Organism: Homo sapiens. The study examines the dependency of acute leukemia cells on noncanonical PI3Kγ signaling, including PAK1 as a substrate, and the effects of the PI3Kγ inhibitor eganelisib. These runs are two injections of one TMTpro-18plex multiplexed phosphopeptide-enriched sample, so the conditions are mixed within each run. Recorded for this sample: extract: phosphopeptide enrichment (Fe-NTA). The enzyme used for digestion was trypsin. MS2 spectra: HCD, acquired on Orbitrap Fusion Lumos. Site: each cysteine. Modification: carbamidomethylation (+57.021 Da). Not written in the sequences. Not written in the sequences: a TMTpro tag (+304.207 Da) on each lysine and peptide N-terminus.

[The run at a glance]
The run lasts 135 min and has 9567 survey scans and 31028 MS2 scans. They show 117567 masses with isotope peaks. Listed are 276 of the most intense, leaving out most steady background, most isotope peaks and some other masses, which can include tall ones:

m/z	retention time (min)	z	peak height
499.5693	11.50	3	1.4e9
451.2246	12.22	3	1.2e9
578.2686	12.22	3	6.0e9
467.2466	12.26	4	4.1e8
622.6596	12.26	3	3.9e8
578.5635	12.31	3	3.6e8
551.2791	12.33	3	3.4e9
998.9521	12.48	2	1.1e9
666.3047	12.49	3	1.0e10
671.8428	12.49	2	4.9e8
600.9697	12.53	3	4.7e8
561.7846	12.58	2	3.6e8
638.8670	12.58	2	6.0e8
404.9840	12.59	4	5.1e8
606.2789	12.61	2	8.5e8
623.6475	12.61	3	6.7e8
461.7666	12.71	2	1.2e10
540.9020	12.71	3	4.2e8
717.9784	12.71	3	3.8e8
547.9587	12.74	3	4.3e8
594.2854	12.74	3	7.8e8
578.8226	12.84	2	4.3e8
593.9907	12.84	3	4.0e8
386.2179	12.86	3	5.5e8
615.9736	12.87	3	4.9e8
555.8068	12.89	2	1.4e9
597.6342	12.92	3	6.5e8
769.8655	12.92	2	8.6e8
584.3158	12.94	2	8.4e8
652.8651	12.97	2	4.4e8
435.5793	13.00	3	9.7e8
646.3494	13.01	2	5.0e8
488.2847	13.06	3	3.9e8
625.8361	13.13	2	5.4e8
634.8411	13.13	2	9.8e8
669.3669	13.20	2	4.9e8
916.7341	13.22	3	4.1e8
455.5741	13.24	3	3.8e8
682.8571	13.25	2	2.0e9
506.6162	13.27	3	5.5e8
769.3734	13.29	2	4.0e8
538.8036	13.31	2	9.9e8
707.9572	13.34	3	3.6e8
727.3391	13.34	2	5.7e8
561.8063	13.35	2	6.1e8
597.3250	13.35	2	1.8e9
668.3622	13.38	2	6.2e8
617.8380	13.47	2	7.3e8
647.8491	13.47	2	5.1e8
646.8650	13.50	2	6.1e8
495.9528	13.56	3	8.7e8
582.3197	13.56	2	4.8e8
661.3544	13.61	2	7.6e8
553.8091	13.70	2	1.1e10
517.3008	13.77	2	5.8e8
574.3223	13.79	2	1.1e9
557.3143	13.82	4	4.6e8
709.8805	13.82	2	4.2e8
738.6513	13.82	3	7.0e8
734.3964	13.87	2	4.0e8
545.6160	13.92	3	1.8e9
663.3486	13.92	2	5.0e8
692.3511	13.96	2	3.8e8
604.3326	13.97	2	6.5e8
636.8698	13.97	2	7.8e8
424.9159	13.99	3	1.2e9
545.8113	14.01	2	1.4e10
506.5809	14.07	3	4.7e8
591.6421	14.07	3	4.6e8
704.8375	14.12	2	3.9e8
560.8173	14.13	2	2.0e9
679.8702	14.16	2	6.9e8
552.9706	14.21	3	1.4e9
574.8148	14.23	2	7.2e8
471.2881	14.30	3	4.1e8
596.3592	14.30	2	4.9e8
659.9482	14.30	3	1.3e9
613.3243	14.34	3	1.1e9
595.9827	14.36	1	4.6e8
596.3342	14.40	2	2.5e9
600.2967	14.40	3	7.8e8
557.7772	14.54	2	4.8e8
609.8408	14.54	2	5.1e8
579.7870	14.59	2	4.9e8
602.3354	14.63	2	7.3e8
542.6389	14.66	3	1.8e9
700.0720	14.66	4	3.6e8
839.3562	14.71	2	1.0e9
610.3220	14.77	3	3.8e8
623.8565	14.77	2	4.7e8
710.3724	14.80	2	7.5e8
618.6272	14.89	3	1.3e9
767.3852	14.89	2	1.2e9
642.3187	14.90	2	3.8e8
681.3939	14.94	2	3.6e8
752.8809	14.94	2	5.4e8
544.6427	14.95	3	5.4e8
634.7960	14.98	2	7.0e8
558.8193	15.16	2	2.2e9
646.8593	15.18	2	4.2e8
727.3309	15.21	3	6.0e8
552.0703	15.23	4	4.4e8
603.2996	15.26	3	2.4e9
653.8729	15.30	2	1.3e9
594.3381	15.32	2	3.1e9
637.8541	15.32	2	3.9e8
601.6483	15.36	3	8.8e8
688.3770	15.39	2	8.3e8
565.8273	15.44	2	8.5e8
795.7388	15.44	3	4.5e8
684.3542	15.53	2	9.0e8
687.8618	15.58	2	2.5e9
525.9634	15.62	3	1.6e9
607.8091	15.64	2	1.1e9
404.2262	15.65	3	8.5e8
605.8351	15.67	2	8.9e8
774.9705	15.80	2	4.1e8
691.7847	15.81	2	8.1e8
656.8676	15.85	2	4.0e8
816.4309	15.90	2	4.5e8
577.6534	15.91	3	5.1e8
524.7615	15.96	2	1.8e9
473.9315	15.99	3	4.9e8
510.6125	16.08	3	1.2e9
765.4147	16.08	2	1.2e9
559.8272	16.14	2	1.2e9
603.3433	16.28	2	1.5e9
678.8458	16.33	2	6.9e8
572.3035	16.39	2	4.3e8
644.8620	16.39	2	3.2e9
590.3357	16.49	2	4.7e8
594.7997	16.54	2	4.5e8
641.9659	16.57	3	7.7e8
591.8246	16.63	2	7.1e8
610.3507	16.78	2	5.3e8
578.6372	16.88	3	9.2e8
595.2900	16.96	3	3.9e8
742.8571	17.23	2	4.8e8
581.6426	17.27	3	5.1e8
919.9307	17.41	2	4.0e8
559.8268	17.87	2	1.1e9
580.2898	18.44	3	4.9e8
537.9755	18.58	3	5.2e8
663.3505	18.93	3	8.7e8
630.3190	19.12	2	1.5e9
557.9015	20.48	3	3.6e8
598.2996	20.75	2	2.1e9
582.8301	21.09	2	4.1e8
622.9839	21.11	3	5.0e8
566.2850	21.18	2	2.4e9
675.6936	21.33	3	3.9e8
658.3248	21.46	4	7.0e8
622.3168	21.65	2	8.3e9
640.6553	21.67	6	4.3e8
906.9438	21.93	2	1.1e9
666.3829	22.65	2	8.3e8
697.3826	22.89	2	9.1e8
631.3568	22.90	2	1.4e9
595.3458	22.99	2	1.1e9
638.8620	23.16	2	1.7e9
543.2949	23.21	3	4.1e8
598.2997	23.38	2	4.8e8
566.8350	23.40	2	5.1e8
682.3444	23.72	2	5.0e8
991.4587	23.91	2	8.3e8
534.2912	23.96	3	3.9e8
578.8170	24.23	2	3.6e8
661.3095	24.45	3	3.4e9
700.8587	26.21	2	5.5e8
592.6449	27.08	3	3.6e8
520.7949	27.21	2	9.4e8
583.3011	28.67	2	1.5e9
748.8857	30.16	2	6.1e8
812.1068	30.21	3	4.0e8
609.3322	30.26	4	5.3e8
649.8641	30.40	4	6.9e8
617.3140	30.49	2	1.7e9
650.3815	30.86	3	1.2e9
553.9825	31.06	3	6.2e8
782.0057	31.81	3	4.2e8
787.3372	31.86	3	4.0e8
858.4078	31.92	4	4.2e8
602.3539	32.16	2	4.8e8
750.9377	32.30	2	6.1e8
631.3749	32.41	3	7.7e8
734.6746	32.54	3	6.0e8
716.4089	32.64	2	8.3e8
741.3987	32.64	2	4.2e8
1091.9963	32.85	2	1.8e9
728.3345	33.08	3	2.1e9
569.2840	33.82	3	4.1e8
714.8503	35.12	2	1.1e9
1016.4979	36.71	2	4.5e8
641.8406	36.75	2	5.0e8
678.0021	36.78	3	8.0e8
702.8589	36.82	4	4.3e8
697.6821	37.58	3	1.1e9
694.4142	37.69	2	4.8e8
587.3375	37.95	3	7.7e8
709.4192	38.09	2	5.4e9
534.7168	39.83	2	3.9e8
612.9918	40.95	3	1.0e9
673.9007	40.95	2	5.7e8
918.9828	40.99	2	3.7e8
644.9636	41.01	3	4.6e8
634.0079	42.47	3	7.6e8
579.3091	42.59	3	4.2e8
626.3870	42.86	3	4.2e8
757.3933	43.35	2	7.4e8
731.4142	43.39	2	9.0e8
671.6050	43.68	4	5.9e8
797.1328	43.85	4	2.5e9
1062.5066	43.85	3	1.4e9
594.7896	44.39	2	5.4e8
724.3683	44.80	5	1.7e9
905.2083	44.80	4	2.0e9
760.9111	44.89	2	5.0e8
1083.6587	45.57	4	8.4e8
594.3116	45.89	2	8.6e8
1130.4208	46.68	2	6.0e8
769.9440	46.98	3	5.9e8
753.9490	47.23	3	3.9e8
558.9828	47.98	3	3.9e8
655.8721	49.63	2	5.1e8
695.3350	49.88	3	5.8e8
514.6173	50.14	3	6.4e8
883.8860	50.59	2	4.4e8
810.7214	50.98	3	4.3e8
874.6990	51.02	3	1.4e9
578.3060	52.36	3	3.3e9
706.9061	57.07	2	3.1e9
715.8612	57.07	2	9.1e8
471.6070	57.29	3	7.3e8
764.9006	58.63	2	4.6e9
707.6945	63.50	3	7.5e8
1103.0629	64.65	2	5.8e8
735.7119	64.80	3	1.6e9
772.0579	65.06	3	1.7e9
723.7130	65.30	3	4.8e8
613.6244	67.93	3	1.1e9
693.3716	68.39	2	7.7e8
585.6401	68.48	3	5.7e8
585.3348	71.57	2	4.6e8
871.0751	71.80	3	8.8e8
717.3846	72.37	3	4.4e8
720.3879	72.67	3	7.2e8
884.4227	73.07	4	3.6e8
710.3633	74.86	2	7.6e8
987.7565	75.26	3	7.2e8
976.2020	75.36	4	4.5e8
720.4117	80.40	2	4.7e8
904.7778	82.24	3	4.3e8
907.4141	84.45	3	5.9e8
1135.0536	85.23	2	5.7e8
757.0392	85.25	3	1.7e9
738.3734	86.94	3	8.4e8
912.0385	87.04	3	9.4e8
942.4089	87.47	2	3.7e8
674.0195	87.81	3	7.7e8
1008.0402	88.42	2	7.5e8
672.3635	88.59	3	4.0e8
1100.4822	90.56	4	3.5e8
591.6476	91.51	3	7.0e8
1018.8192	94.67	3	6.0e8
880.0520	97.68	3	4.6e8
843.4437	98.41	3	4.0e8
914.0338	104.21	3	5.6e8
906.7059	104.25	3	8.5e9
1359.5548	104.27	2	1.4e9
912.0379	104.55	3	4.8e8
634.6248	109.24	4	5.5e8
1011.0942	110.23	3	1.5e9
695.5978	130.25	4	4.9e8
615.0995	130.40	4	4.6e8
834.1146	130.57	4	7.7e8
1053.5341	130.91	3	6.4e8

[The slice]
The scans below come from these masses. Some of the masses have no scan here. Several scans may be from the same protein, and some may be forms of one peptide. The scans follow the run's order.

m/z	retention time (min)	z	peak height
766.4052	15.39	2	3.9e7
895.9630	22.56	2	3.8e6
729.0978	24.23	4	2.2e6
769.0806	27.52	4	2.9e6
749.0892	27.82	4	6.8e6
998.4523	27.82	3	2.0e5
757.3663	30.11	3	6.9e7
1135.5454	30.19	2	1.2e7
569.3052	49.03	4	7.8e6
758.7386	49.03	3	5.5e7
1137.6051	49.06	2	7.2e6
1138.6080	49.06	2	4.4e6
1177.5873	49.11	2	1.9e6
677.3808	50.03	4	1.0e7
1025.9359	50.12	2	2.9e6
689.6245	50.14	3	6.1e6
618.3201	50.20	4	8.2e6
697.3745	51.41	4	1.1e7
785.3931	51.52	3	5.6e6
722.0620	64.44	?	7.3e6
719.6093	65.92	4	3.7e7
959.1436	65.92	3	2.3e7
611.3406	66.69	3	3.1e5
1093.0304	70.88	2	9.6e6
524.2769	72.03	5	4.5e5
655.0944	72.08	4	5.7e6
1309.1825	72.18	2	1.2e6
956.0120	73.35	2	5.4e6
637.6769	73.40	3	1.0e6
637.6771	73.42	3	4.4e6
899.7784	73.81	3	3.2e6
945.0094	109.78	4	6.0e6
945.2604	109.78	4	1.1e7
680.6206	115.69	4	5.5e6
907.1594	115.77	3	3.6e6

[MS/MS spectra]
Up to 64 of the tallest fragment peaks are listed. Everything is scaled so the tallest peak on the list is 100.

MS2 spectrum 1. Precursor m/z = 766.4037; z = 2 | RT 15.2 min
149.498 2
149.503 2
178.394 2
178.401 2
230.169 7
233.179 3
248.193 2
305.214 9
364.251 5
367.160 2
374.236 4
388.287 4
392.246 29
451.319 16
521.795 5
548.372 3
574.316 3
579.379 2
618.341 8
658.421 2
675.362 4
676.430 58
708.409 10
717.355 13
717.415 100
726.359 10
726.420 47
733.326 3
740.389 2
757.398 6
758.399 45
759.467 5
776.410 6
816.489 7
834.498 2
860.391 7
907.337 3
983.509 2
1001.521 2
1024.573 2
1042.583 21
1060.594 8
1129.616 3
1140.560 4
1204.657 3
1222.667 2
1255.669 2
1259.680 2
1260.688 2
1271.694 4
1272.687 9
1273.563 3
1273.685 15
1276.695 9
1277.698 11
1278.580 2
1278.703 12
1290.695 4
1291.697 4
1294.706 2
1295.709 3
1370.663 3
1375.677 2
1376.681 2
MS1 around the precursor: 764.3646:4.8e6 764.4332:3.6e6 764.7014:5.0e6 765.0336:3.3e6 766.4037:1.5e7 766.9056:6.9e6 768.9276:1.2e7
What it could be:
1) SPEGT[Phospho]PQK, 99%
Assigned peaks: y1 at 451.319, y2 at 579.379, y3 at 676.430, y7 at 1140.560, b1 at 392.246, b3 at 618.341, b4 at 675.362, y3-H2O at 658.421, y4-H3PO4 at 759.467, y5-H3PO4 at 816.489, y7-H3PO4 at 1042.583, y7-H3PO4(2+) at 521.795, b5-H3PO4 at 758.399, b7-H3PO4 at 983.509, a1 at 364.251, prec-H3PO4(2+) at 717.415, prec-H2O(2+) at 757.398, cleaved tag at 305.214

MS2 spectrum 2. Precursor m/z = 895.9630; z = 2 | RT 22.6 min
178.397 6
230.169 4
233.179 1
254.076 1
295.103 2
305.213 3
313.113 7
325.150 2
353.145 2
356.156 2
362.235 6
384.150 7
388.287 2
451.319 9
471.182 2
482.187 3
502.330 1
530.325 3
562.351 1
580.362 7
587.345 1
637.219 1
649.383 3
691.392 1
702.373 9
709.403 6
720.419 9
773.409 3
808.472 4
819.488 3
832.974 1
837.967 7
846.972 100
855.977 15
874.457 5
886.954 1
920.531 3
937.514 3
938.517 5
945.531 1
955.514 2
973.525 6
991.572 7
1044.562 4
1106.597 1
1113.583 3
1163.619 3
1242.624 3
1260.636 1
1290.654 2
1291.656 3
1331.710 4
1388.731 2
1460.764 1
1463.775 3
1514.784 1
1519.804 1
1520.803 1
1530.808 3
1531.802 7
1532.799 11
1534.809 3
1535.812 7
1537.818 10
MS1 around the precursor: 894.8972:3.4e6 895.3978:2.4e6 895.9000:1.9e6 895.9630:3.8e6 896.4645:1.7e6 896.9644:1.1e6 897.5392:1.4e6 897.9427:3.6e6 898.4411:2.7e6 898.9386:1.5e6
What it could be:
1) GPAGDATVAS[Phospho]EK, 99%
Assigned peaks: y1 at 451.319, y2 at 580.362, b1 at 362.235, b3 at 530.325, b4 at 587.345, b5 at 702.373, b6 at 773.409, b7 at 874.457, b8 at 973.525, b9 at 1044.562, y2-H2O at 562.351, y3-H3PO4 at 649.383, y4-H3PO4 at 720.419, y5-H3PO4 at 819.488, y6-H3PO4 at 920.531, y7-H3PO4 at 991.572, y8-H3PO4 at 1106.597, y9-H3PO4 at 1163.619, y11-H3PO4 at 1331.710, b8-H2O at 955.514, b10-H3PO4 at 1113.583, b11-H3PO4 at 1242.624, a3 at 502.330, a8 at 945.531, prec-H3PO4(2+) at 846.972, prec-H2O(2+) at 886.954, cleaved tag at 305.213

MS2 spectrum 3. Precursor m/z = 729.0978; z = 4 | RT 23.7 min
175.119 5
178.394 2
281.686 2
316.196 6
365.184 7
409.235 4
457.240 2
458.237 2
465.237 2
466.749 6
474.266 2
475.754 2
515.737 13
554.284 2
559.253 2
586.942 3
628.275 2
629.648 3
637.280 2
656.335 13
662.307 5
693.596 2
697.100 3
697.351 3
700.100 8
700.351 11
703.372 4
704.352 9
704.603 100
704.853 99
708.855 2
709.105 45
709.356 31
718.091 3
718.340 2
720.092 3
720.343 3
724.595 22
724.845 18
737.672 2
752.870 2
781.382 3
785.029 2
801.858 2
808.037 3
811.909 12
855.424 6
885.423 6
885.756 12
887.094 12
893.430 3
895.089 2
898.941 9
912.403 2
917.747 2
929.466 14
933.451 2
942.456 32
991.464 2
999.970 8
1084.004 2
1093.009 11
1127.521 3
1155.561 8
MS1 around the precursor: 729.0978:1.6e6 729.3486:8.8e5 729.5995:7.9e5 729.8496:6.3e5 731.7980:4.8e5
What it could be:
1) TRS[Phospho]WDSSSPVDRPEPEAASPTTR, 90%
2) T[Phospho]RSWDSSSPVDRPEPEAASPTTR, 10%
Assigned peaks under the best match: y1 at 175.119, y4 at 474.266, y7 at 703.372, y9 at 929.466, y9(2+) at 465.237, y11 at 1155.561, y12(2+) at 656.335, y15(2+) at 811.909, y16(2+) at 855.424, y17(2+) at 898.941, y18(2+) at 942.456, y19(2+) at 999.970, y20(2+) at 1093.009, b2(2+) at 281.686, b3(2+) at 365.184, b5(2+) at 515.737, b6(2+) at 559.253, b11(2+) at 801.858, b12(3+) at 586.942, b14(3+) at 662.307, b16(3+) at 737.672, b18(3+) at 785.029, y4-NH3 at 457.240, y18-H2O(2+) at 933.451, y19-NH3(2+) at 991.464, y20-H2O(2+) at 1084.004, y21-H3PO4(2+) at 1127.521, b3-H3PO4(2+) at 316.196, b4-H3PO4(2+) at 409.235, b5-H3PO4(2+) at 466.749, b8-H2O(2+) at 637.280, b11-H3PO4(2+) at 752.870, prec-H3PO4(4+) at 704.603, prec-H2O(4+) at 724.595, prec-NH3(4+) at 724.845, prec-H3PO4(4+) M+1 at 704.853

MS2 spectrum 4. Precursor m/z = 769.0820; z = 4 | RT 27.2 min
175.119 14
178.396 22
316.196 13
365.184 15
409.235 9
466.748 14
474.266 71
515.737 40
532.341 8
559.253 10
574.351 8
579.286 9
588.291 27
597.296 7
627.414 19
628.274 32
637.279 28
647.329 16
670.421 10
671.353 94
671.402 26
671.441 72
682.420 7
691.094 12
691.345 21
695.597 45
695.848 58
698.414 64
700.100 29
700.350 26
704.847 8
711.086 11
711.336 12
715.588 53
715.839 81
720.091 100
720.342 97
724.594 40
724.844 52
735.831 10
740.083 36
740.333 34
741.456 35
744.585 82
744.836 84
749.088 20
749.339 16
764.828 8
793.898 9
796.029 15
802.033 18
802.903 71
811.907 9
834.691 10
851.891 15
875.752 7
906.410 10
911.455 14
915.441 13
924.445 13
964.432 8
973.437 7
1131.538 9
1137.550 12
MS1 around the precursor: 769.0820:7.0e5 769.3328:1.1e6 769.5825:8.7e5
What it could be:
1) TRS[Phospho]WDSSS[Phospho]PVDRPEPEAAS[Phospho]PTTR, 50%
2) T[Phospho]RSWDSSS[Phospho]PVDRPEPEAAS[Phospho]PTTR, 40%
Assigned peaks under the best match: y1 at 175.119, y4 at 474.266, y15(2+) at 851.891, b3(2+) at 365.184, b4 at 915.441, b5(2+) at 515.737, b6(2+) at 559.253, y9-H3PO4 at 911.455, y11-H3PO4 at 1137.550, y12-H3PO4(2+) at 647.329, y13-H3PO4(2+) at 704.847, y15-H3PO4(2+) at 802.903, y18-H3PO4(2+) at 973.437, b3-H3PO4(2+) at 316.196, b4-H3PO4(2+) at 409.235, b5-H3PO4(2+) at 466.748, b8-H3PO4(2+) at 637.279, prec-H3PO4(4+) at 744.585, prec-NH3(4+) at 764.828, prec-H3PO4(4+) M+1 at 744.836

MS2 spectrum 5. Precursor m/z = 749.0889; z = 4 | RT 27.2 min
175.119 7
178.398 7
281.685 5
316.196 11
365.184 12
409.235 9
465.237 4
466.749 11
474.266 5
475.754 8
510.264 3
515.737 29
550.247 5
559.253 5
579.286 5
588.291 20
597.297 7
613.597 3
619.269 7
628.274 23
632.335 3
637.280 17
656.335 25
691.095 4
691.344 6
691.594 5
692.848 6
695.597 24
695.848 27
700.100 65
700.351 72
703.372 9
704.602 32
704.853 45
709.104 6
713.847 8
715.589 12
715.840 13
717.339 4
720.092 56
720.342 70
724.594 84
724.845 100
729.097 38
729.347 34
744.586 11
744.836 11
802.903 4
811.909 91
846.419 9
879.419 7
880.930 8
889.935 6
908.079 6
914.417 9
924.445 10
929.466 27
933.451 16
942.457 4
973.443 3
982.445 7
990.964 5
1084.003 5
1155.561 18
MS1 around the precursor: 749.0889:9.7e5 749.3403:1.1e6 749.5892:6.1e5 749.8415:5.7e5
Against scan 3, the neutral mass is about 79.96 Da heavier. The peaks in common include scan 3's y1, y4, y7, y9, y9(2+), y11, y12(2+) and y15(2+). Moved by the same mass, divided by the ion's charge: that scan's b12(3+) to 613.597, y18(2+) to 982.445.
What it could be:
1) TRS[Phospho]WDSSS[Phospho]PVDRPEPEAASPTTR, 85%
2) T[Phospho]RSWDSSS[Phospho]PVDRPEPEAASPTTR, 10%
Assigned peaks under the best match: y1 at 175.119, y4 at 474.266, y6 at 632.335, y7 at 703.372, y9 at 929.466, y9(2+) at 465.237, y11 at 1155.561, y12(2+) at 656.335, y13(2+) at 713.847, y15(2+) at 811.909, y18(2+) at 982.445, b2(2+) at 281.685, b3(2+) at 365.184, b5(2+) at 515.737, b6(2+) at 559.253, b12(3+) at 613.597, y15-H2O(2+) at 802.903, y16-H3PO4(2+) at 846.419, y17-H3PO4(2+) at 889.935, y18-H3PO4(2+) at 933.451, y18-H2O(2+) at 973.443, y19-H3PO4(2+) at 990.964, y20-H3PO4(2+) at 1084.003, b3-H3PO4(2+) at 316.196, b4-H3PO4(2+) at 409.235, b5-H3PO4(2+) at 466.749, b6-H3PO4(2+) at 510.264, b6-H2O(2+) at 550.247, b8-H3PO4(2+) at 637.280, prec-H3PO4(4+) at 724.594, prec-H2O(4+) at 744.586, prec-NH3(4+) at 744.836, prec-H3PO4(4+) M+1 at 724.845

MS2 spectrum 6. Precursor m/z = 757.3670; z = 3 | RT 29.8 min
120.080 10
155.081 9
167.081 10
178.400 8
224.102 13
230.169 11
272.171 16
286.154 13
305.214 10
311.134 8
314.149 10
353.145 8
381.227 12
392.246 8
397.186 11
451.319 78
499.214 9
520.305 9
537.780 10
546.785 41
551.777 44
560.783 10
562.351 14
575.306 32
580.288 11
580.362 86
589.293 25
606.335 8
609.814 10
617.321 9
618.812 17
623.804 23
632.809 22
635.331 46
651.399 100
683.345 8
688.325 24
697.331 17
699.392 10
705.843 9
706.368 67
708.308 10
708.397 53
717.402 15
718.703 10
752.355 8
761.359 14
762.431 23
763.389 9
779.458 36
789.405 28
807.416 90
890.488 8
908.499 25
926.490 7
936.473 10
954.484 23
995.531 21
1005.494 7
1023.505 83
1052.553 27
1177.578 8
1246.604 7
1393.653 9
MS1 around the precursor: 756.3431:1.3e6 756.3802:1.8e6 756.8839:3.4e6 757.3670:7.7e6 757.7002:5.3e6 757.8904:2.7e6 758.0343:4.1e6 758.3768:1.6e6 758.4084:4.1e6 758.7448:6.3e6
What it could be:
1) SQDATFS[Phospho]PGSEQAEK, 99%
Assigned peaks: y1 at 451.319, y2 at 580.362, y3 at 651.399, y4 at 779.458, y5 at 908.499, y6 at 995.531, y7 at 1052.553, y8(2+) at 575.306, b1 at 392.246, b2 at 520.305, b3 at 635.331, b4 at 706.368, b5 at 807.416, b6 at 954.484, y2-H2O at 562.351, y4-NH3 at 762.431, y4-H2O(2+) at 381.227, y5-H2O at 890.488, y9-H3PO4(2+) at 609.814, y10-H3PO4(2+) at 683.345, b3-H2O at 617.321, b5-H2O at 789.405, b6-H2O at 936.473, b7-H3PO4 at 1023.505, b9-H3PO4 at 1177.578, b11-H3PO4 at 1393.653, a6 at 926.490, PG internal at 155.081, PGSEQ internal at 499.214, imm. F at 120.080, cleaved tag at 305.214

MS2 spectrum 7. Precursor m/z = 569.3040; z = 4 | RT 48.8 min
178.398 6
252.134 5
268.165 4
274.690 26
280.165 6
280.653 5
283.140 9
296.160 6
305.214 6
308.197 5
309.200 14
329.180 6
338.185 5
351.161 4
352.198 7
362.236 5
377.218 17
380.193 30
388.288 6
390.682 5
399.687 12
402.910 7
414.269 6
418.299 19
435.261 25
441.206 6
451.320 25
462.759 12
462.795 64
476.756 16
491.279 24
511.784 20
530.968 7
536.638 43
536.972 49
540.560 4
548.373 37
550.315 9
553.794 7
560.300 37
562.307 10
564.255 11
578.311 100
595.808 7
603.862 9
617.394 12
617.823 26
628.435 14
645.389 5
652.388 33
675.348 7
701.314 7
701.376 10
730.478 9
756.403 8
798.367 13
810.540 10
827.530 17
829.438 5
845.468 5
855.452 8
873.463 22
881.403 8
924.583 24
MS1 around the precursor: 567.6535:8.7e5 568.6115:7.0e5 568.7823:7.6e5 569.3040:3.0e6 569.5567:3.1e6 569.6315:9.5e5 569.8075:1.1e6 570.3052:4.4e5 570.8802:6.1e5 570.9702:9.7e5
What it could be:
1) GESPPTPPGQPPIS[Phospho]PK, 99%
Assigned peaks: y1 at 451.320, y2 at 548.373, y2(2+) at 274.690, y6(2+) at 511.784, y10(2+) at 701.376, b1 at 362.236, b2 at 491.279, b3 at 578.311, b6 at 873.463, y3-H3PO4 at 617.394, y3-H3PO4(2+) at 309.200, y4-H3PO4 at 730.478, y5-H3PO4 at 827.530, y5-H3PO4(2+) at 414.269, y6-H3PO4 at 924.583, y6-H3PO4(2+) at 462.795, y8-NH3(2+) at 595.808, y9-H3PO4(2+) at 603.862, y10-H3PO4(2+) at 652.388, b3-H2O at 560.300, b6-H2O at 855.452, a3 at 550.315, a6 at 845.468, PPG internal at 252.134, PGQ internal at 283.140, PPT internal at 296.160, PPI internal at 308.197, PPGQ internal at 380.193, cleaved tag at 305.214

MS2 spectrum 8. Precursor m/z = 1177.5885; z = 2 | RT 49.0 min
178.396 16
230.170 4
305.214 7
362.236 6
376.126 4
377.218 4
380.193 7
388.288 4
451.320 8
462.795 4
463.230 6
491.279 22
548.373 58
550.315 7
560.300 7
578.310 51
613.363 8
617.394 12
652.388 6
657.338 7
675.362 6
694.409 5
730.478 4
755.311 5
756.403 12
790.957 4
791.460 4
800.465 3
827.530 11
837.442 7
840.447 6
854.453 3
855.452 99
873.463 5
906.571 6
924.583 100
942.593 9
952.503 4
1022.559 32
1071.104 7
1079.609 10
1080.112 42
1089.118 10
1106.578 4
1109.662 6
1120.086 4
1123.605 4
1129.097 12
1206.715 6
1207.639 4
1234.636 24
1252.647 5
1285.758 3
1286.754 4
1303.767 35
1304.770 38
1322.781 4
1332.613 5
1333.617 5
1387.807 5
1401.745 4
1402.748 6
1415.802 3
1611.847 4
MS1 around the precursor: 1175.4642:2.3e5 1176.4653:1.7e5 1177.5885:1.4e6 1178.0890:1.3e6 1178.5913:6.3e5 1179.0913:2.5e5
Compared with scan 7, the neutral mass is about 79.98 Da heavier. The peaks in common include scan 7's b1, b2, b3, y1 and y2.
What it could be:
1) GESPPT[Phospho]PPGQPPIS[Phospho]PK, 99%
Assigned peaks: y1 at 451.320, y2 at 548.373, y6 at 1022.559, y8 at 1207.639, y10 at 1401.745, b1 at 362.236, b2 at 491.279, b3 at 578.310, b4 at 675.362, b10 at 1332.613, y3-H3PO4 at 617.394, y4-H3PO4 at 730.478, y5-H3PO4 at 827.530, y6-H3PO4 at 924.583, y8-H3PO4 at 1109.662, y9-H3PO4 at 1206.715, y10-H3PO4 at 1303.767, y10-H3PO4(2+) at 652.388, b3-H2O at 560.300, b6-H3PO4 at 855.452, b7-H3PO4 at 952.503, b9-H3PO4 at 1106.578, b10-H3PO4 at 1234.636, a3 at 550.315, PPT[Phospho] internal at 376.126, PPGQ internal at 380.193, cleaved tag at 305.214, y10-H3PO4 M+1 at 1304.770, b10 M+1 at 1333.617, y10 M+1 at 1402.748

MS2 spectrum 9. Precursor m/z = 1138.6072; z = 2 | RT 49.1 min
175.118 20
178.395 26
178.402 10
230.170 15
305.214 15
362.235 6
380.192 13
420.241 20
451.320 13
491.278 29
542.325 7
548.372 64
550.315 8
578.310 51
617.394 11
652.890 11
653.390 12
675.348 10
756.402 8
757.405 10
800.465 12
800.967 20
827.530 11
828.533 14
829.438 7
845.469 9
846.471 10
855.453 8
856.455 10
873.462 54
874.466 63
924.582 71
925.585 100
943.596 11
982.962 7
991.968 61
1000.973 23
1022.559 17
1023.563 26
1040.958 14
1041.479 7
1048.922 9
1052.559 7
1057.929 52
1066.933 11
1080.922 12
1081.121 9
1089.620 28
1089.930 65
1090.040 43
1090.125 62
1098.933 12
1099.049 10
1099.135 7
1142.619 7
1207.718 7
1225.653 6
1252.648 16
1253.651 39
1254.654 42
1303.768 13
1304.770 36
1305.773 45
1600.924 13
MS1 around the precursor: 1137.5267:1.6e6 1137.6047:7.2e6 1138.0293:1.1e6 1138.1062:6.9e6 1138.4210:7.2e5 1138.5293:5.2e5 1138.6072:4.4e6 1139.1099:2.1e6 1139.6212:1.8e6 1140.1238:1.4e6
What it could be:
1) GESPPTPPGQPPIS[Phospho]PK selected as M+2, 99%
Assigned peaks: y1 at 451.320, y2 at 548.372, y6 at 1022.559, b1 at 362.235, b2 at 491.278, b3 at 578.310, b6 at 873.462, b10 at 1252.648, y3-H3PO4 at 617.394, y5-H3PO4 at 827.530, y6-H3PO4 at 924.582, y10-H3PO4 at 1303.768, b6-H2O at 855.453, a3 at 550.315, a6 at 845.469, PPGQ internal at 380.192, cleaved tag at 305.214, y5-H3PO4 M+1 at 828.533, a6 M+1 at 846.471, b6-H2O M+1 at 856.455, b6 M+1 at 874.466, y6-H3PO4 M+1 at 925.585, y6 M+1 at 1023.563, b10 M+1 at 1253.651, b10 M+2 at 1254.654, y10-H3PO4 M+1 at 1304.770, y10-H3PO4 M+2 at 1305.773

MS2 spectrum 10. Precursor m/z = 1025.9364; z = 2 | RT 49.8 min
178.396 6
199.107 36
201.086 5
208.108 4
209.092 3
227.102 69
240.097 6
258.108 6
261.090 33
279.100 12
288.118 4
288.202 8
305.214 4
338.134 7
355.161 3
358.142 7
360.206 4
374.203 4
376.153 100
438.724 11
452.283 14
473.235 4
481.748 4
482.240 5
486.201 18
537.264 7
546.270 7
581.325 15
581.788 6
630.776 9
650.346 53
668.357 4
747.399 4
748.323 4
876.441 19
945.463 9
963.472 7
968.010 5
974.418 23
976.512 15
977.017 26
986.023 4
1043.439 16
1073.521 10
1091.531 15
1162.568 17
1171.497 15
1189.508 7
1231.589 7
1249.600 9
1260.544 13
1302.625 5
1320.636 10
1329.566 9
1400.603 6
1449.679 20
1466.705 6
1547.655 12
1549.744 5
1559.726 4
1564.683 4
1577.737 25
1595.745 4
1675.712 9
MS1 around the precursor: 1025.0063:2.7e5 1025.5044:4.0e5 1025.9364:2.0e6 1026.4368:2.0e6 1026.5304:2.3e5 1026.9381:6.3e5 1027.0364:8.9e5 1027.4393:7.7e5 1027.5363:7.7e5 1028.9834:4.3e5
What it could be:
1) FES[Phospho]PESQASAEQPEM, 99%
Assigned peaks: y2 at 279.100, y3 at 376.153, b1 at 452.283, b2 at 581.325, b3 at 748.323, b5 at 974.418, b7 at 1189.508, b8 at 1260.544, b11 at 1547.655, b12 at 1675.712, y2-H2O at 261.090, y3-H2O at 358.142, y4-H2O at 486.201, b3-H3PO4 at 650.346, b4-H3PO4 at 747.399, b5-H3PO4 at 876.441, b6-H3PO4 at 963.472, b6-H2O at 1043.439, b7-H3PO4 at 1091.531, b7-H2O at 1171.497, b8-H3PO4 at 1162.568, b9-H3PO4 at 1249.600, b9-H2O at 1329.566, b10-H3PO4 at 1320.636, b10-H2O at 1400.603, b11-H3PO4 at 1449.679, b12-H3PO4 at 1577.737, PE-CO internal at 199.107, AE internal at 201.086, PE-H2O internal at 209.092, PE internal at 227.102, EQ-H2O internal at 240.097, EQ internal at 258.108, SAE internal at 288.118, EQP internal at 355.161, cleaved tag at 305.214

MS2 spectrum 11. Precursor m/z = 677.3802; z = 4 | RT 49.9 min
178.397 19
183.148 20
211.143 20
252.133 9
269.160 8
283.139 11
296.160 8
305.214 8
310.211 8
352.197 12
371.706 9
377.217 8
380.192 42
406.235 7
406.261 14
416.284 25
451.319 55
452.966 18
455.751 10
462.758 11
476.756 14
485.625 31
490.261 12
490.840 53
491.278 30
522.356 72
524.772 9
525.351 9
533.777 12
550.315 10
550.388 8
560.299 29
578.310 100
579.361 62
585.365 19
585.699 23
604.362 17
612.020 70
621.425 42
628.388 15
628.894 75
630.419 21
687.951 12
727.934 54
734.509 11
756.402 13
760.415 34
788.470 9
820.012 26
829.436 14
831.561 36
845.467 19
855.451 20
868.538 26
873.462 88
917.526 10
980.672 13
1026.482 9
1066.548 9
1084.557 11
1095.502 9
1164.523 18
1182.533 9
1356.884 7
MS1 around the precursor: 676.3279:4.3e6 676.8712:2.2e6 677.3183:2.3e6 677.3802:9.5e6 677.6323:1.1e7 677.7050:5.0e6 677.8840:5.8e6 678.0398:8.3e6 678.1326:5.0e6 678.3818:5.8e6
Relative to scan 8, the neutral mass is about 352.33 Da heavier. Shared peaks include that scan's b2, b3 and y1.
What it could be:
1) GESPPTPPGQPPIS[Phospho]PKK, 99%
Assigned peaks: y1 at 451.319, y3 at 980.672, y3(2+) at 490.840, y7(2+) at 727.934, y7(3+) at 485.625, y11(2+) at 917.526, y11(3+) at 612.020, b2 at 491.278, b3 at 578.310, b6 at 873.462, y4-H3PO4(2+) at 525.351, y6-H3PO4(2+) at 630.419, y7-H3PO4 at 1356.884, y10-H3PO4(2+) at 820.012, y11-H3PO4(2+) at 868.538, b3-H2O at 560.299, b6-H2O at 855.451, a3 at 550.315, a6 at 845.467, PI-CO internal at 183.148, PI internal at 211.143, PPG internal at 252.133, PGQ internal at 283.139, PPT internal at 296.160, PPGQ internal at 380.192, cleaved tag at 305.214

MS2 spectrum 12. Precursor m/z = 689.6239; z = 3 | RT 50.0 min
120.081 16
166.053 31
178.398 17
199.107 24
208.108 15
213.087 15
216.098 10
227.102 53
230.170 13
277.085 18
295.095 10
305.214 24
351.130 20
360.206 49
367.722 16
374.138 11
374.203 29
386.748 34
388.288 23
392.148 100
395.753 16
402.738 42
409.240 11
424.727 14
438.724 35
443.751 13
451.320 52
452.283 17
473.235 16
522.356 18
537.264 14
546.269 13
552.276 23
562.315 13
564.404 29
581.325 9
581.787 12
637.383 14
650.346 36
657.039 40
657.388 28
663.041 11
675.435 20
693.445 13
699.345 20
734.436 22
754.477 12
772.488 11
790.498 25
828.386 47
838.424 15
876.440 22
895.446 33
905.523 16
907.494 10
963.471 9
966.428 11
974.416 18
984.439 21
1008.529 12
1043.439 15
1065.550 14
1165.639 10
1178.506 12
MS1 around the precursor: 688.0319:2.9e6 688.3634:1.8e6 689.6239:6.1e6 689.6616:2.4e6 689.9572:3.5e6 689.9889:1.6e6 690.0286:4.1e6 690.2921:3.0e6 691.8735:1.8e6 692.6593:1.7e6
Relative to scan 10, the neutral mass is about 15.99 Da heavier. Shared peaks include that scan's b1, b2 and b5. Shifted by that mass: that scan's y2 to 295.095, y3 to 392.148.
What it could be:
1) FES[Phospho]PESQASAEQPEM[Oxidation], 99%
Assigned peaks: y1 at 166.053, y2 at 295.095, y3 at 392.148, b1 at 452.283, b2 at 581.325, b5 at 974.416, y2-H2O at 277.085, y3-H2O at 374.138, b3-H3PO4 at 650.346, b5-H3PO4 at 876.440, b6-H3PO4 at 963.471, b6-H2O at 1043.439, imm. F at 120.081, cleaved tag at 305.214

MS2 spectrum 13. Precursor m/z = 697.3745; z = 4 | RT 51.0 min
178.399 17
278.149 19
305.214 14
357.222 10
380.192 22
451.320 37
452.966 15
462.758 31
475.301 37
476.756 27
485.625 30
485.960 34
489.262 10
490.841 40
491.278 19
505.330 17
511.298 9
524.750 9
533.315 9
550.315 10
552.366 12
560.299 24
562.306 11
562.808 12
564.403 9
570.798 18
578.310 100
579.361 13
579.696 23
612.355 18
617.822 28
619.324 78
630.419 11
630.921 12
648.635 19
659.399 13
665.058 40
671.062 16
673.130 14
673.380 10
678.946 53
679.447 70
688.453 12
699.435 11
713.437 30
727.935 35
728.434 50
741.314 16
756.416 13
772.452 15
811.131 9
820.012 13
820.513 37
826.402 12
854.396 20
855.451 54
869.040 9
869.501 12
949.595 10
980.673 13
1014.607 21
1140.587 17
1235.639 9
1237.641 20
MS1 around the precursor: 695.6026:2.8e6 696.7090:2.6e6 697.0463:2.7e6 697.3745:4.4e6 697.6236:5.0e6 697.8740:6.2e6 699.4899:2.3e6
Against scan 11, this peptide measures about 79.98 Da heavier. Recurring here: scan 11's b2, b3, y1, y3, y3(2+), y7(2+) and y7(3+).
What it could be:
1) GESPPT[Phospho]PPGQPPIS[Phospho]PKK, 95%
Assigned peaks: y1 at 451.320, y3 at 980.673, y3(2+) at 490.841, y7(2+) at 727.935, y7(3+) at 485.625, b2 at 491.278, b3 at 578.310, y6-H3PO4(2+) at 630.419, y7-H3PO4(2+) at 678.946, y10-H3PO4(2+) at 820.012, b3-H2O at 560.299, b6-H3PO4 at 855.451, a3 at 550.315, PPGQ internal at 380.192, cleaved tag at 305.214, y7(3+) M+1 at 485.960, y6-H3PO4(2+) M+1 at 630.921, y7-H3PO4(2+) M+1 at 679.447, y7(2+) M+1 at 728.434

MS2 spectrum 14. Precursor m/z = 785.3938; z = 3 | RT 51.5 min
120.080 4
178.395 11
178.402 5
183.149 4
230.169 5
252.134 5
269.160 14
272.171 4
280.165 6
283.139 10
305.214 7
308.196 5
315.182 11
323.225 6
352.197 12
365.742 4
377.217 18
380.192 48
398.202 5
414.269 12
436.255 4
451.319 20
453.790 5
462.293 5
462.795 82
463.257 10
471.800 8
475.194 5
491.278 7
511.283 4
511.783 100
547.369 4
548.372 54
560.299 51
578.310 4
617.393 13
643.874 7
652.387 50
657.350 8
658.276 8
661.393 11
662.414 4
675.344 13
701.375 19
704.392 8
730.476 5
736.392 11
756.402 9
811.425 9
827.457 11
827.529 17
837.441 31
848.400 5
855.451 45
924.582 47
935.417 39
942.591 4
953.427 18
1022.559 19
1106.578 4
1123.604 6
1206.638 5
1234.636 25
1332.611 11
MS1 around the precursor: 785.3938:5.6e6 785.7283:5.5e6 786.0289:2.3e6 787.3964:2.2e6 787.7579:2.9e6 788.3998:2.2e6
The same neutral mass as scan 8, at another charge, but 3 min later. A modification may sit on another residue here, which would move the fragments between the two sites. Shared peaks include that scan's b2, b10, y1, y2 and y6.
What it could be:
1) GES[Phospho]PPTPPGQPPIS[Phospho]PK, 99%
Assigned peaks: y1 at 451.319, y2 at 548.372, y5(2+) at 463.257, y6 at 1022.559, y6(2+) at 511.783, y10(2+) at 701.375, b2 at 491.278, b3 at 658.276, b6 at 953.427, b10 at 1332.611, y3-H3PO4 at 617.393, y4-H3PO4 at 730.476, y4-NH3 at 811.425, y4-H3PO4(2+) at 365.742, y5-H3PO4 at 827.529, y5-H3PO4(2+) at 414.269, y6-H3PO4 at 924.582, y6-H3PO4(2+) at 462.795, y10-H3PO4(2+) at 652.387, b3-H3PO4 at 560.299, b4-H3PO4 at 657.350, b6-H3PO4 at 855.451, b6-H2O at 935.417, b9-H3PO4 at 1106.578, b10-H3PO4 at 1234.636, PPG internal at 252.134, PGQ internal at 283.139, PPI internal at 308.196, PPGQ internal at 380.192, QPPI internal at 436.255, PPIS[Phospho] internal at 475.194, cleaved tag at 305.214

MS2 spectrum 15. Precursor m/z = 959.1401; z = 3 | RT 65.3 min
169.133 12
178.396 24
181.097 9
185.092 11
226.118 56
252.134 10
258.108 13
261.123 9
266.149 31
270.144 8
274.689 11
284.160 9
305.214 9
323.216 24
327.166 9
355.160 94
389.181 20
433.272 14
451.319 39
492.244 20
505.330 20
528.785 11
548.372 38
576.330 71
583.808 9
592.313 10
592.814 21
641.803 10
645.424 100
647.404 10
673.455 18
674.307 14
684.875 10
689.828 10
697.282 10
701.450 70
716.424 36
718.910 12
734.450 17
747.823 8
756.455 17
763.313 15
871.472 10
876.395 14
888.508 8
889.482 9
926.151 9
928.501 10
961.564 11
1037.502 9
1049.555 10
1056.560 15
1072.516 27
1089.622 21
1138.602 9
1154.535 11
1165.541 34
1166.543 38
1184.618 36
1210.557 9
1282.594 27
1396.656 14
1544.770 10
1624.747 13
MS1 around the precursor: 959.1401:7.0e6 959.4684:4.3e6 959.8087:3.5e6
What it could be:
1) QTLS[Phospho]PDQQPTAWSYDQPPK, 99%
Assigned peaks: y1 at 451.319, y2 at 548.372, y2(2+) at 274.689, y3 at 645.424, y3(2+) at 323.216, y5 at 888.508, y7 at 1138.602, b1 at 433.272, b3 at 647.404, b7 at 1154.535, b8 at 1282.594, y4-NH3 at 756.455, b4-H3PO4 at 716.424, b6-H3PO4 at 928.501, b7-H3PO4 at 1056.560, b8-H3PO4 at 1184.618, PTA-H2O internal at 252.134, PTA internal at 270.144, QPT internal at 327.166, cleaved tag at 305.214

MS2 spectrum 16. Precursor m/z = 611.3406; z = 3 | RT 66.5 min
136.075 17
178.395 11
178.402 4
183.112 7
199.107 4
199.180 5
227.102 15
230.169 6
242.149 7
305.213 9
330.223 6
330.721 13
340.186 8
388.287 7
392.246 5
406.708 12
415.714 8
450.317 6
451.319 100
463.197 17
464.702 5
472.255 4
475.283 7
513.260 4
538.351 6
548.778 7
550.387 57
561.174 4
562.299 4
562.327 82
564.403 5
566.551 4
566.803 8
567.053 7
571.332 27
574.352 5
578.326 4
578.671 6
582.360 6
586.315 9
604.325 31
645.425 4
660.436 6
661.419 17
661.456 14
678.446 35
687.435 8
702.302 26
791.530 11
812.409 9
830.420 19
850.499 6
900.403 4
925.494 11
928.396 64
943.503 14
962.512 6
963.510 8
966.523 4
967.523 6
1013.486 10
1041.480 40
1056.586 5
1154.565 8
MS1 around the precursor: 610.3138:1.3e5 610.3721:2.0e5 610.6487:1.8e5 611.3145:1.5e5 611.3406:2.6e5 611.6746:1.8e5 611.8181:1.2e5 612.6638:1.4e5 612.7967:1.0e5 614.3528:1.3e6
What it could be:
1) ST[Phospho]EPELIQVK, 95%
Assigned peaks: y1 at 451.319, y2 at 550.387, y3 at 678.446, y4 at 791.530, b1 at 392.246, b3 at 702.302, b5 at 928.396, b6 at 1041.480, b7 at 1154.565, y3-H2O at 660.436, y3-NH3 at 661.419, b2-H3PO4 at 475.283, b3-H3PO4 at 604.325, b5-H3PO4 at 830.420, b6-H3PO4 at 943.503, b7-H3PO4 at 1056.586, a5 at 900.403, a6 at 1013.486, EP-CO internal at 199.107, EP internal at 227.102, IQ internal at 242.149, PEL internal at 340.186, cleaved tag at 305.213

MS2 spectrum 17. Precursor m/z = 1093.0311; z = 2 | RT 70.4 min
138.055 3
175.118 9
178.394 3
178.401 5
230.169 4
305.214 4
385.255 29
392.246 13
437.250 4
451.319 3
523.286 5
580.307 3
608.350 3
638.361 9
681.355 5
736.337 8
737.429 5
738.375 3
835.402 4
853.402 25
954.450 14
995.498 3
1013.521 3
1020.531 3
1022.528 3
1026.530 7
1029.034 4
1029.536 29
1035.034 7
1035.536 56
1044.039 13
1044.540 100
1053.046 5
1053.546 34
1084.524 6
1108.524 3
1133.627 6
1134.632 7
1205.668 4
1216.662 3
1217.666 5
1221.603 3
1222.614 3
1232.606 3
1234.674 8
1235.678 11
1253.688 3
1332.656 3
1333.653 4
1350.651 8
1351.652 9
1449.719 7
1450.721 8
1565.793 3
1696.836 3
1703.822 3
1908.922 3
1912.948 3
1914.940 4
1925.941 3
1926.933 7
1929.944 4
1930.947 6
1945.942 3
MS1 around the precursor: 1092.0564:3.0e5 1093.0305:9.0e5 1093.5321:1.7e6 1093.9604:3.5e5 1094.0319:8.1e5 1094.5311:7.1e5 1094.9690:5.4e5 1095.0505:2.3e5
What it could be:
1) SMGTGDTPGLEVPSS[Phospho]PLR, 90%
2) SMGTGDTPGLEVPS[Phospho]SPLR, 10%
Assigned peaks under the best match: y1 at 175.118, y3 at 385.255, y6 at 736.337, y7 at 835.402, y12 at 1332.656, b1 at 392.246, b2 at 523.286, b3 at 580.307, b4 at 681.355, b5 at 738.375, b6 at 853.402, b7 at 954.450, b9 at 1108.524, b10 at 1221.603, b11 at 1350.651, b12 at 1449.719, y6-H3PO4 at 638.361, y7-H3PO4 at 737.429, y11-H3PO4 at 1133.627, y12-H3PO4 at 1234.674, b17-H3PO4 at 1912.948, prec-H3PO4(2+) at 1044.039, prec-NH3(2+) at 1084.524, cleaved tag at 305.214, y11-H3PO4 M+1 at 1134.632, b10 M+1 at 1222.614, y12-H3PO4 M+1 at 1235.678, y12 M+1 at 1333.653, b11 M+1 at 1351.652, b12 M+1 at 1450.721

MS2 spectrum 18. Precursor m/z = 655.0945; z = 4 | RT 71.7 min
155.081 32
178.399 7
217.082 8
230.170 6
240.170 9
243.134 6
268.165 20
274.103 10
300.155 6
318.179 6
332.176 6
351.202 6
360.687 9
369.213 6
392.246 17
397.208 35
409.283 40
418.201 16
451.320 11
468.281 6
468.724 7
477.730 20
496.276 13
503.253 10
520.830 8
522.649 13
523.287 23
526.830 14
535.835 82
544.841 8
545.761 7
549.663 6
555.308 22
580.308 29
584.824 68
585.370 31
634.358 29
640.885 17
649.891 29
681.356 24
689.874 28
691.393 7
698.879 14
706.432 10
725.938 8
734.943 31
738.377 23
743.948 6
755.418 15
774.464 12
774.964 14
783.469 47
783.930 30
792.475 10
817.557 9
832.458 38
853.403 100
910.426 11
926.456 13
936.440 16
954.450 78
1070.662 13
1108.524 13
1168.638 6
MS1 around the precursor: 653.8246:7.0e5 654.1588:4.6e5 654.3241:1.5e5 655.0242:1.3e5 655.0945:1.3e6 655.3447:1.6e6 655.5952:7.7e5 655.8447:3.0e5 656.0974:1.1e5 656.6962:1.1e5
Compared with scan 17, the neutral mass is about 432.30 Da heavier. Shared peaks include scan 17's b1, b2, b3, b4, b5, b6, b7 and b9. Moved by the same mass: that scan's y3 to 817.557 (y4 here), y6 to 1168.638 (y7 here).
What it could be:
1) SMGTGDTPGLEVPSS[Phospho]PLRK, 90%
2) SMGTGDTPGLEVPS[Phospho]SPLRK, 10%
Assigned peaks under the best match: y1 at 451.320, y4 at 817.557, y4(2+) at 409.283, y7 at 1168.638, y7(2+) at 584.824, y8(2+) at 634.358, y9(2+) at 698.879, y10(2+) at 755.418, y11(2+) at 783.930, y12(2+) at 832.458, y12(3+) at 555.308, b1 at 392.246, b2 at 523.287, b3 at 580.308, b4 at 681.356, b5 at 738.377, b6 at 853.403, b7 at 954.450, b9 at 1108.524, y7-H3PO4 at 1070.662, y7-H3PO4(2+) at 535.835, y8-H3PO4(2+) at 585.370, y9-H3PO4(2+) at 649.891, y9-H2O(2+) at 689.874, y10-H3PO4(2+) at 706.432, y11-H3PO4(2+) at 734.943, y12-H3PO4(2+) at 783.469, b7-H2O at 936.440, a7 at 926.456, PG internal at 155.081, DT internal at 217.082, LE internal at 243.134, PGL internal at 268.165, TGD internal at 274.103, GLE internal at 300.155, TPGL internal at 369.213, PGLE internal at 397.208, PGLEV internal at 496.276

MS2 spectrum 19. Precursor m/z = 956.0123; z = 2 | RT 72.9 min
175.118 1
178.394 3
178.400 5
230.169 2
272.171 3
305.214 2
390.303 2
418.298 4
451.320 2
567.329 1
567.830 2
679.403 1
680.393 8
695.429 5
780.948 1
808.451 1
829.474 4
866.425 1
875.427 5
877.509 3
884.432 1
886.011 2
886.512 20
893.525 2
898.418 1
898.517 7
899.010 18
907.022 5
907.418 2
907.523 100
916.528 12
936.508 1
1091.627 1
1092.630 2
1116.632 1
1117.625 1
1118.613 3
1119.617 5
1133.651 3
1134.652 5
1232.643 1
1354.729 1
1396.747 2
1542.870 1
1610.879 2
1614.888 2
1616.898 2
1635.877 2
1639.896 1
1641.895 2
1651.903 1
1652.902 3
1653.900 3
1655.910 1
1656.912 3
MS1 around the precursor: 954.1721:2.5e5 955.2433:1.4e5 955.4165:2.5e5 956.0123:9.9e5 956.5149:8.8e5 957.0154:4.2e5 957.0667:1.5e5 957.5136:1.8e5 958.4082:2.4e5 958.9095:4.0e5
What it could be:
1) LFDQQLS[Phospho]PGLRPR, 90%
Assigned peaks: y1 at 175.118, y2 at 272.171, y6 at 695.429, b1 at 418.298, b3 at 680.393, b4 at 808.451, b5 at 936.508, y10-H3PO4 at 1133.651, y10-H3PO4(2+) at 567.329, b7-H3PO4 at 1118.613, a1 at 390.303, prec-H3PO4(2+) at 907.022, cleaved tag at 305.214

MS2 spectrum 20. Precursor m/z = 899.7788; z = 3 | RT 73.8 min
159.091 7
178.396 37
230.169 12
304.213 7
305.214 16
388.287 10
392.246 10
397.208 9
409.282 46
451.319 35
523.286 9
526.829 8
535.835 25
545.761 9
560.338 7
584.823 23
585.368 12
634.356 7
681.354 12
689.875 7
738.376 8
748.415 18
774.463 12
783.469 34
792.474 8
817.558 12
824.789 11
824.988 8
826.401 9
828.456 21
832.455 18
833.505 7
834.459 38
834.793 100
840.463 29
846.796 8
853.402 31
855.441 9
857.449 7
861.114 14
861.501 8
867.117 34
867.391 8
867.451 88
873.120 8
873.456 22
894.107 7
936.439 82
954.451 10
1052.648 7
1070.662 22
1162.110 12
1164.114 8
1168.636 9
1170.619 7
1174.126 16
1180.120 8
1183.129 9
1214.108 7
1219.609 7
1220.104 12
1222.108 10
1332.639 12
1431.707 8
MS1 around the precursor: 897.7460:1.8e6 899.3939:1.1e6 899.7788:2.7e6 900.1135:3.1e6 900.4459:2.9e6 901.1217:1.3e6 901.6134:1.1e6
Compared with scan 18, the neutral mass is about 79.97 Da heavier. The peaks in common include scan 18's b6, y1, y4, y4(2+), y7, y7(2+), y8(2+) and y12(2+).
What it could be:
1) SMGTGDT[Phospho]PGLEVPSS[Phospho]PLRK, 90%
2) SMGTGDT[Phospho]PGLEVPS[Phospho]SPLRK, 10%
Assigned peaks under the best match: y1 at 451.319, y2(2+) at 304.213, y4 at 817.558, y4(2+) at 409.282, y7 at 1168.636, y7(2+) at 584.823, y8(2+) at 634.356, y12(2+) at 832.455, b1 at 392.246, b2 at 523.286, b4 at 681.354, b5 at 738.376, b6 at 853.402, y7-H3PO4 at 1070.662, y7-H3PO4(2+) at 535.835, y8-H3PO4(2+) at 585.368, y9-H2O(2+) at 689.875, y12-H3PO4(2+) at 783.469, b7-H3PO4 at 936.439, b11-H3PO4 at 1332.639, b12-H3PO4 at 1431.707, prec-H3PO4(3+) at 867.117, prec-NH3(3+) at 894.107, PGLE internal at 397.208, cleaved tag at 305.214, prec-H3PO4(3+) M+1 at 867.451

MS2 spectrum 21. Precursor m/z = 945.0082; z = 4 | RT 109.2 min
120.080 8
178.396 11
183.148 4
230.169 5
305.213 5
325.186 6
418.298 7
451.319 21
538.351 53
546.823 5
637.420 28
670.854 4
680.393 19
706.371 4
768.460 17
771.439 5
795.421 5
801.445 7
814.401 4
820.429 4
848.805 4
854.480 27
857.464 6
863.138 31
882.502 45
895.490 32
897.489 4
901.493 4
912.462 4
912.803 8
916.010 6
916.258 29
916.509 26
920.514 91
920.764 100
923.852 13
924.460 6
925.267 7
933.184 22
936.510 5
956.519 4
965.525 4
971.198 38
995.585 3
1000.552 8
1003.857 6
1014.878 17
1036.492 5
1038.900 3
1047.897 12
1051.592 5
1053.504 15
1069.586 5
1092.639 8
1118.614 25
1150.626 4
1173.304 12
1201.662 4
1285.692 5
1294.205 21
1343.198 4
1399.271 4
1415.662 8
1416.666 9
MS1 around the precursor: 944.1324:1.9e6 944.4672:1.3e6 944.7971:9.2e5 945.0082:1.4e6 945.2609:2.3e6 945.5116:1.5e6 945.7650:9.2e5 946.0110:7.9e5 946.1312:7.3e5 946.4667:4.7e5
Relative to scan 19, this peptide measures about 1865.99 Da heavier. The peaks in common include that scan's b1, b3 and b5.
What it could be:
1) LFDQQLS[Phospho]PGLRPRPQVPGEANPINMVSK, 90%
Assigned peaks: y1 at 451.319, y2 at 538.351, y3 at 637.420, y4 at 768.460, y5 at 882.502, y6 at 995.585, y7 at 1092.639, y7(2+) at 546.823, y17(2+) at 1069.586, y21(3+) at 854.480, b1 at 418.298, b3 at 680.393, b5 at 936.510, b11(2+) at 820.429, b21(2+) at 1343.198, b24(3+) at 1003.857, b7-H3PO4 at 1118.614, b11-H3PO4(2+) at 771.439, b19-H3PO4(2+) at 1201.662, b21-H3PO4(2+) at 1294.205, b23-H3PO4(2+) at 1399.271, prec-H3PO4(4+) at 920.514, PQV internal at 325.186, imm. F at 120.080, cleaved tag at 305.213, prec-H3PO4(4+) M+1 at 920.764

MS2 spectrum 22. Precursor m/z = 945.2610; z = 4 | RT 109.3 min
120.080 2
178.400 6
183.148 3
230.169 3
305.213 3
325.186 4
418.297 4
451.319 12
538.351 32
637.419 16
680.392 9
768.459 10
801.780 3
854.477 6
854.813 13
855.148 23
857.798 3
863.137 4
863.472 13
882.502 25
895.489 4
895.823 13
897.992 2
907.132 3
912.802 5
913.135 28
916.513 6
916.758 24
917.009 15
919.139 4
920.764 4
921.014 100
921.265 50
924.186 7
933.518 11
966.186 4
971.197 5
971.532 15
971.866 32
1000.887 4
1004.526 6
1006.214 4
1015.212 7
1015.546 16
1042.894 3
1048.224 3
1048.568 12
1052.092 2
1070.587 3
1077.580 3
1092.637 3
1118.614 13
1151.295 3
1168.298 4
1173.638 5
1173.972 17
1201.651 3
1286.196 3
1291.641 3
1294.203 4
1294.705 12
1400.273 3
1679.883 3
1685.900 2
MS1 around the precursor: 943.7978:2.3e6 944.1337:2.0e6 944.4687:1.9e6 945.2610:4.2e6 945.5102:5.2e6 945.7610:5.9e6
What it could be:
1) LFDQQLS[Phospho]PGLRPRPQVPGEANPINMVSK selected as M+1, 90%
Assigned peaks: y1 at 451.319, y2 at 538.351, y3 at 637.419, y4 at 768.459, y5 at 882.502, y7 at 1092.637, y21(3+) at 854.477, b1 at 418.297, b3 at 680.392, b7-H3PO4 at 1118.614, b21-H3PO4(2+) at 1294.203, PQV internal at 325.186, imm. F at 120.080, cleaved tag at 305.213, y21(3+) M+1 at 854.813, y21(3+) M+2 at 855.148, b21-H3PO4(2+) M+1 at 1294.705

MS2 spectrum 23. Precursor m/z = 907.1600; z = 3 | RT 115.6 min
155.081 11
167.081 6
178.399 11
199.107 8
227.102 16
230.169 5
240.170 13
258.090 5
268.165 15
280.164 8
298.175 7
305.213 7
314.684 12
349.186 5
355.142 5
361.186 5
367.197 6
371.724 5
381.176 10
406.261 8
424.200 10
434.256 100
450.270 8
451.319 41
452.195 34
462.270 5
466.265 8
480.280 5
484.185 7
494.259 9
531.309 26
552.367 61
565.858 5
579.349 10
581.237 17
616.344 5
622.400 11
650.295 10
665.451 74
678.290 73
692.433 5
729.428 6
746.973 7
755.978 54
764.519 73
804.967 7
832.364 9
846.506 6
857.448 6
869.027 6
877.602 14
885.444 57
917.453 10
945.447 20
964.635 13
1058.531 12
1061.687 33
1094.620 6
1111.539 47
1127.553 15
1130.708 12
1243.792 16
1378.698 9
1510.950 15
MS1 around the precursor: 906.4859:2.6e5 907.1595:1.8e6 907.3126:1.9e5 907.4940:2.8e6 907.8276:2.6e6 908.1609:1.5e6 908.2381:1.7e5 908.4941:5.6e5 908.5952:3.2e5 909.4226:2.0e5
What it could be:
1) EPPPCPEPGILS[Phospho]PSIVLTK, 99%
Assigned peaks: y1 at 451.319, y2 at 552.367, y3 at 665.451, y4 at 764.519, y5 at 877.602, y6 at 964.635, y7 at 1061.687, y12(2+) at 804.967, b1 at 434.256, b2 at 531.309, b5 at 885.444, b7 at 1111.539, b10 at 1378.698, y8-H3PO4 at 1130.708, y8-H3PO4(2+) at 565.858, y9-H3PO4 at 1243.792, y9-H3PO4(2+) at 622.400, y12-H3PO4 at 1510.950, y12-H3PO4(2+) at 755.978, y14-H3PO4(2+) at 869.027, y18-H3PO4(2+) at 1094.620, a1 at 406.261, a5 at 857.448, PG internal at 155.081, PE-CO internal at 199.107, PE internal at 227.102, PC internal at 258.090, PGI internal at 268.165, PSI-H2O internal at 280.164, PSI internal at 298.175, PPC internal at 355.142, PEPG internal at 381.176, PPPC internal at 452.195, PCPE internal at 484.185, PEPGI internal at 494.259, PPCPE internal at 581.237, PPPCPE internal at 678.290, cleaved tag at 305.213

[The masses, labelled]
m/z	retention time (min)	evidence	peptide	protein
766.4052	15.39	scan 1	SPEGT[Phospho]PQK	ZC3HC1
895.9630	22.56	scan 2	GPAGDATVAS[Phospho]EK	SLC1A5
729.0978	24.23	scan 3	TRS[Phospho]WDSSSPVDRPEPEAASPTTR (site uncertain)	ZC3HC1
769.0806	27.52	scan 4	TRS[Phospho]WDSSS[Phospho]PVDRPEPEAAS[Phospho]PTTR (site uncertain)	ZC3HC1
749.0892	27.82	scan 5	TRS[Phospho]WDSSS[Phospho]PVDRPEPEAASPTTR (site uncertain)	ZC3HC1
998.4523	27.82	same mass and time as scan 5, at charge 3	TRS[Phospho]WDSSS[Phospho]PVDRPEPEAASPTTR (site uncertain)	ZC3HC1
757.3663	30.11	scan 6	SQDATFS[Phospho]PGSEQAEK	ZC3HC1
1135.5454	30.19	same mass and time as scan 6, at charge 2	SQDATFS[Phospho]PGSEQAEK	ZC3HC1
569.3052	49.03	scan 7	GESPPTPPGQPPIS[Phospho]PK	INPP5D
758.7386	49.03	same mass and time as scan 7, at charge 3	GESPPTPPGQPPIS[Phospho]PK	INPP5D
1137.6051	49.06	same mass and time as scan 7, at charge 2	GESPPTPPGQPPIS[Phospho]PK	INPP5D
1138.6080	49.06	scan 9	GESPPTPPGQPPIS[Phospho]PK selected as M+2	INPP5D
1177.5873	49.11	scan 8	GESPPT[Phospho]PPGQPPIS[Phospho]PK	INPP5D
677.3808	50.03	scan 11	GESPPTPPGQPPIS[Phospho]PKK	INPP5D
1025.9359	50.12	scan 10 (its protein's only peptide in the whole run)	FES[Phospho]PESQASAEQPEM	VPS26A (rests on one peptide)
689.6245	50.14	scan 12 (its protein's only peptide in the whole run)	FES[Phospho]PESQASAEQPEM[Oxidation]	VPS26A (rests on one peptide)
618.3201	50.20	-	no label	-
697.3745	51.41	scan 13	GESPPT[Phospho]PPGQPPIS[Phospho]PKK	INPP5D
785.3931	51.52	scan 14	GES[Phospho]PPTPPGQPPIS[Phospho]PK	INPP5D
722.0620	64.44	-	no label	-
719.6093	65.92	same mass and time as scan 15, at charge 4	QTLS[Phospho]PDQQPTAWSYDQPPK	INPP5D
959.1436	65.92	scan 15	QTLS[Phospho]PDQQPTAWSYDQPPK	INPP5D
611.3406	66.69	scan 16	ST[Phospho]EPELIQVK	SLC1A5
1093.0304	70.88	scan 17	SMGTGDTPGLEVPSS[Phospho]PLR (site uncertain)	ZC3HC1
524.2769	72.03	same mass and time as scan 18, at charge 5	SMGTGDTPGLEVPSS[Phospho]PLRK (site uncertain)	ZC3HC1
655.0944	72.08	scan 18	SMGTGDTPGLEVPSS[Phospho]PLRK (site uncertain)	ZC3HC1
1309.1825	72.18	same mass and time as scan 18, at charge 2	SMGTGDTPGLEVPSS[Phospho]PLRK (site uncertain)	ZC3HC1
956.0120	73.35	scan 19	LFDQQLS[Phospho]PGLRPR	INPP5D
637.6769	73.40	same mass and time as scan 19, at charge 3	LFDQQLS[Phospho]PGLRPR	INPP5D
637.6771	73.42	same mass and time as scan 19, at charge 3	LFDQQLS[Phospho]PGLRPR	INPP5D
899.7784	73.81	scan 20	SMGTGDT[Phospho]PGLEVPSS[Phospho]PLRK (site uncertain)	ZC3HC1
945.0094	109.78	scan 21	LFDQQLS[Phospho]PGLRPRPQVPGEANPINMVSK	INPP5D
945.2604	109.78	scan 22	LFDQQLS[Phospho]PGLRPRPQVPGEANPINMVSK selected as M+1	INPP5D
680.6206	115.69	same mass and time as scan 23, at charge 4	EPPPCPEPGILS[Phospho]PSIVLTK	INPP5D
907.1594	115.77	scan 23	EPPPCPEPGILS[Phospho]PSIVLTK	INPP5D

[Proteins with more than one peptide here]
- Scans 1, 3, 4, 5, 6, 17, 18 and 20: 5 peptides of Zinc finger C3HC-type protein 1 (ZC3HC1, Q86WB0). These scans cover residues 24-31, 329-343, 352-374 and 381-399 of its 502 residues.
- Scans 2 and 16: 2 peptides of Neutral amino acid transporter B(0) (SLC1A5, Q15758). These scans cover residues 493-502 and 526-537 of its 541 residues.
- Scans 7, 8, 9, 11, 13, 14, 15, 19, 21, 22 and 23: 6 peptides of Phosphatidylinositol 3,4,5-trisphosphate 5-phosphatase 1 (INPP5D, Q92835). These scans cover residues 237-264, 931-949, 958-974 and 1046-1064 of its 1189 residues.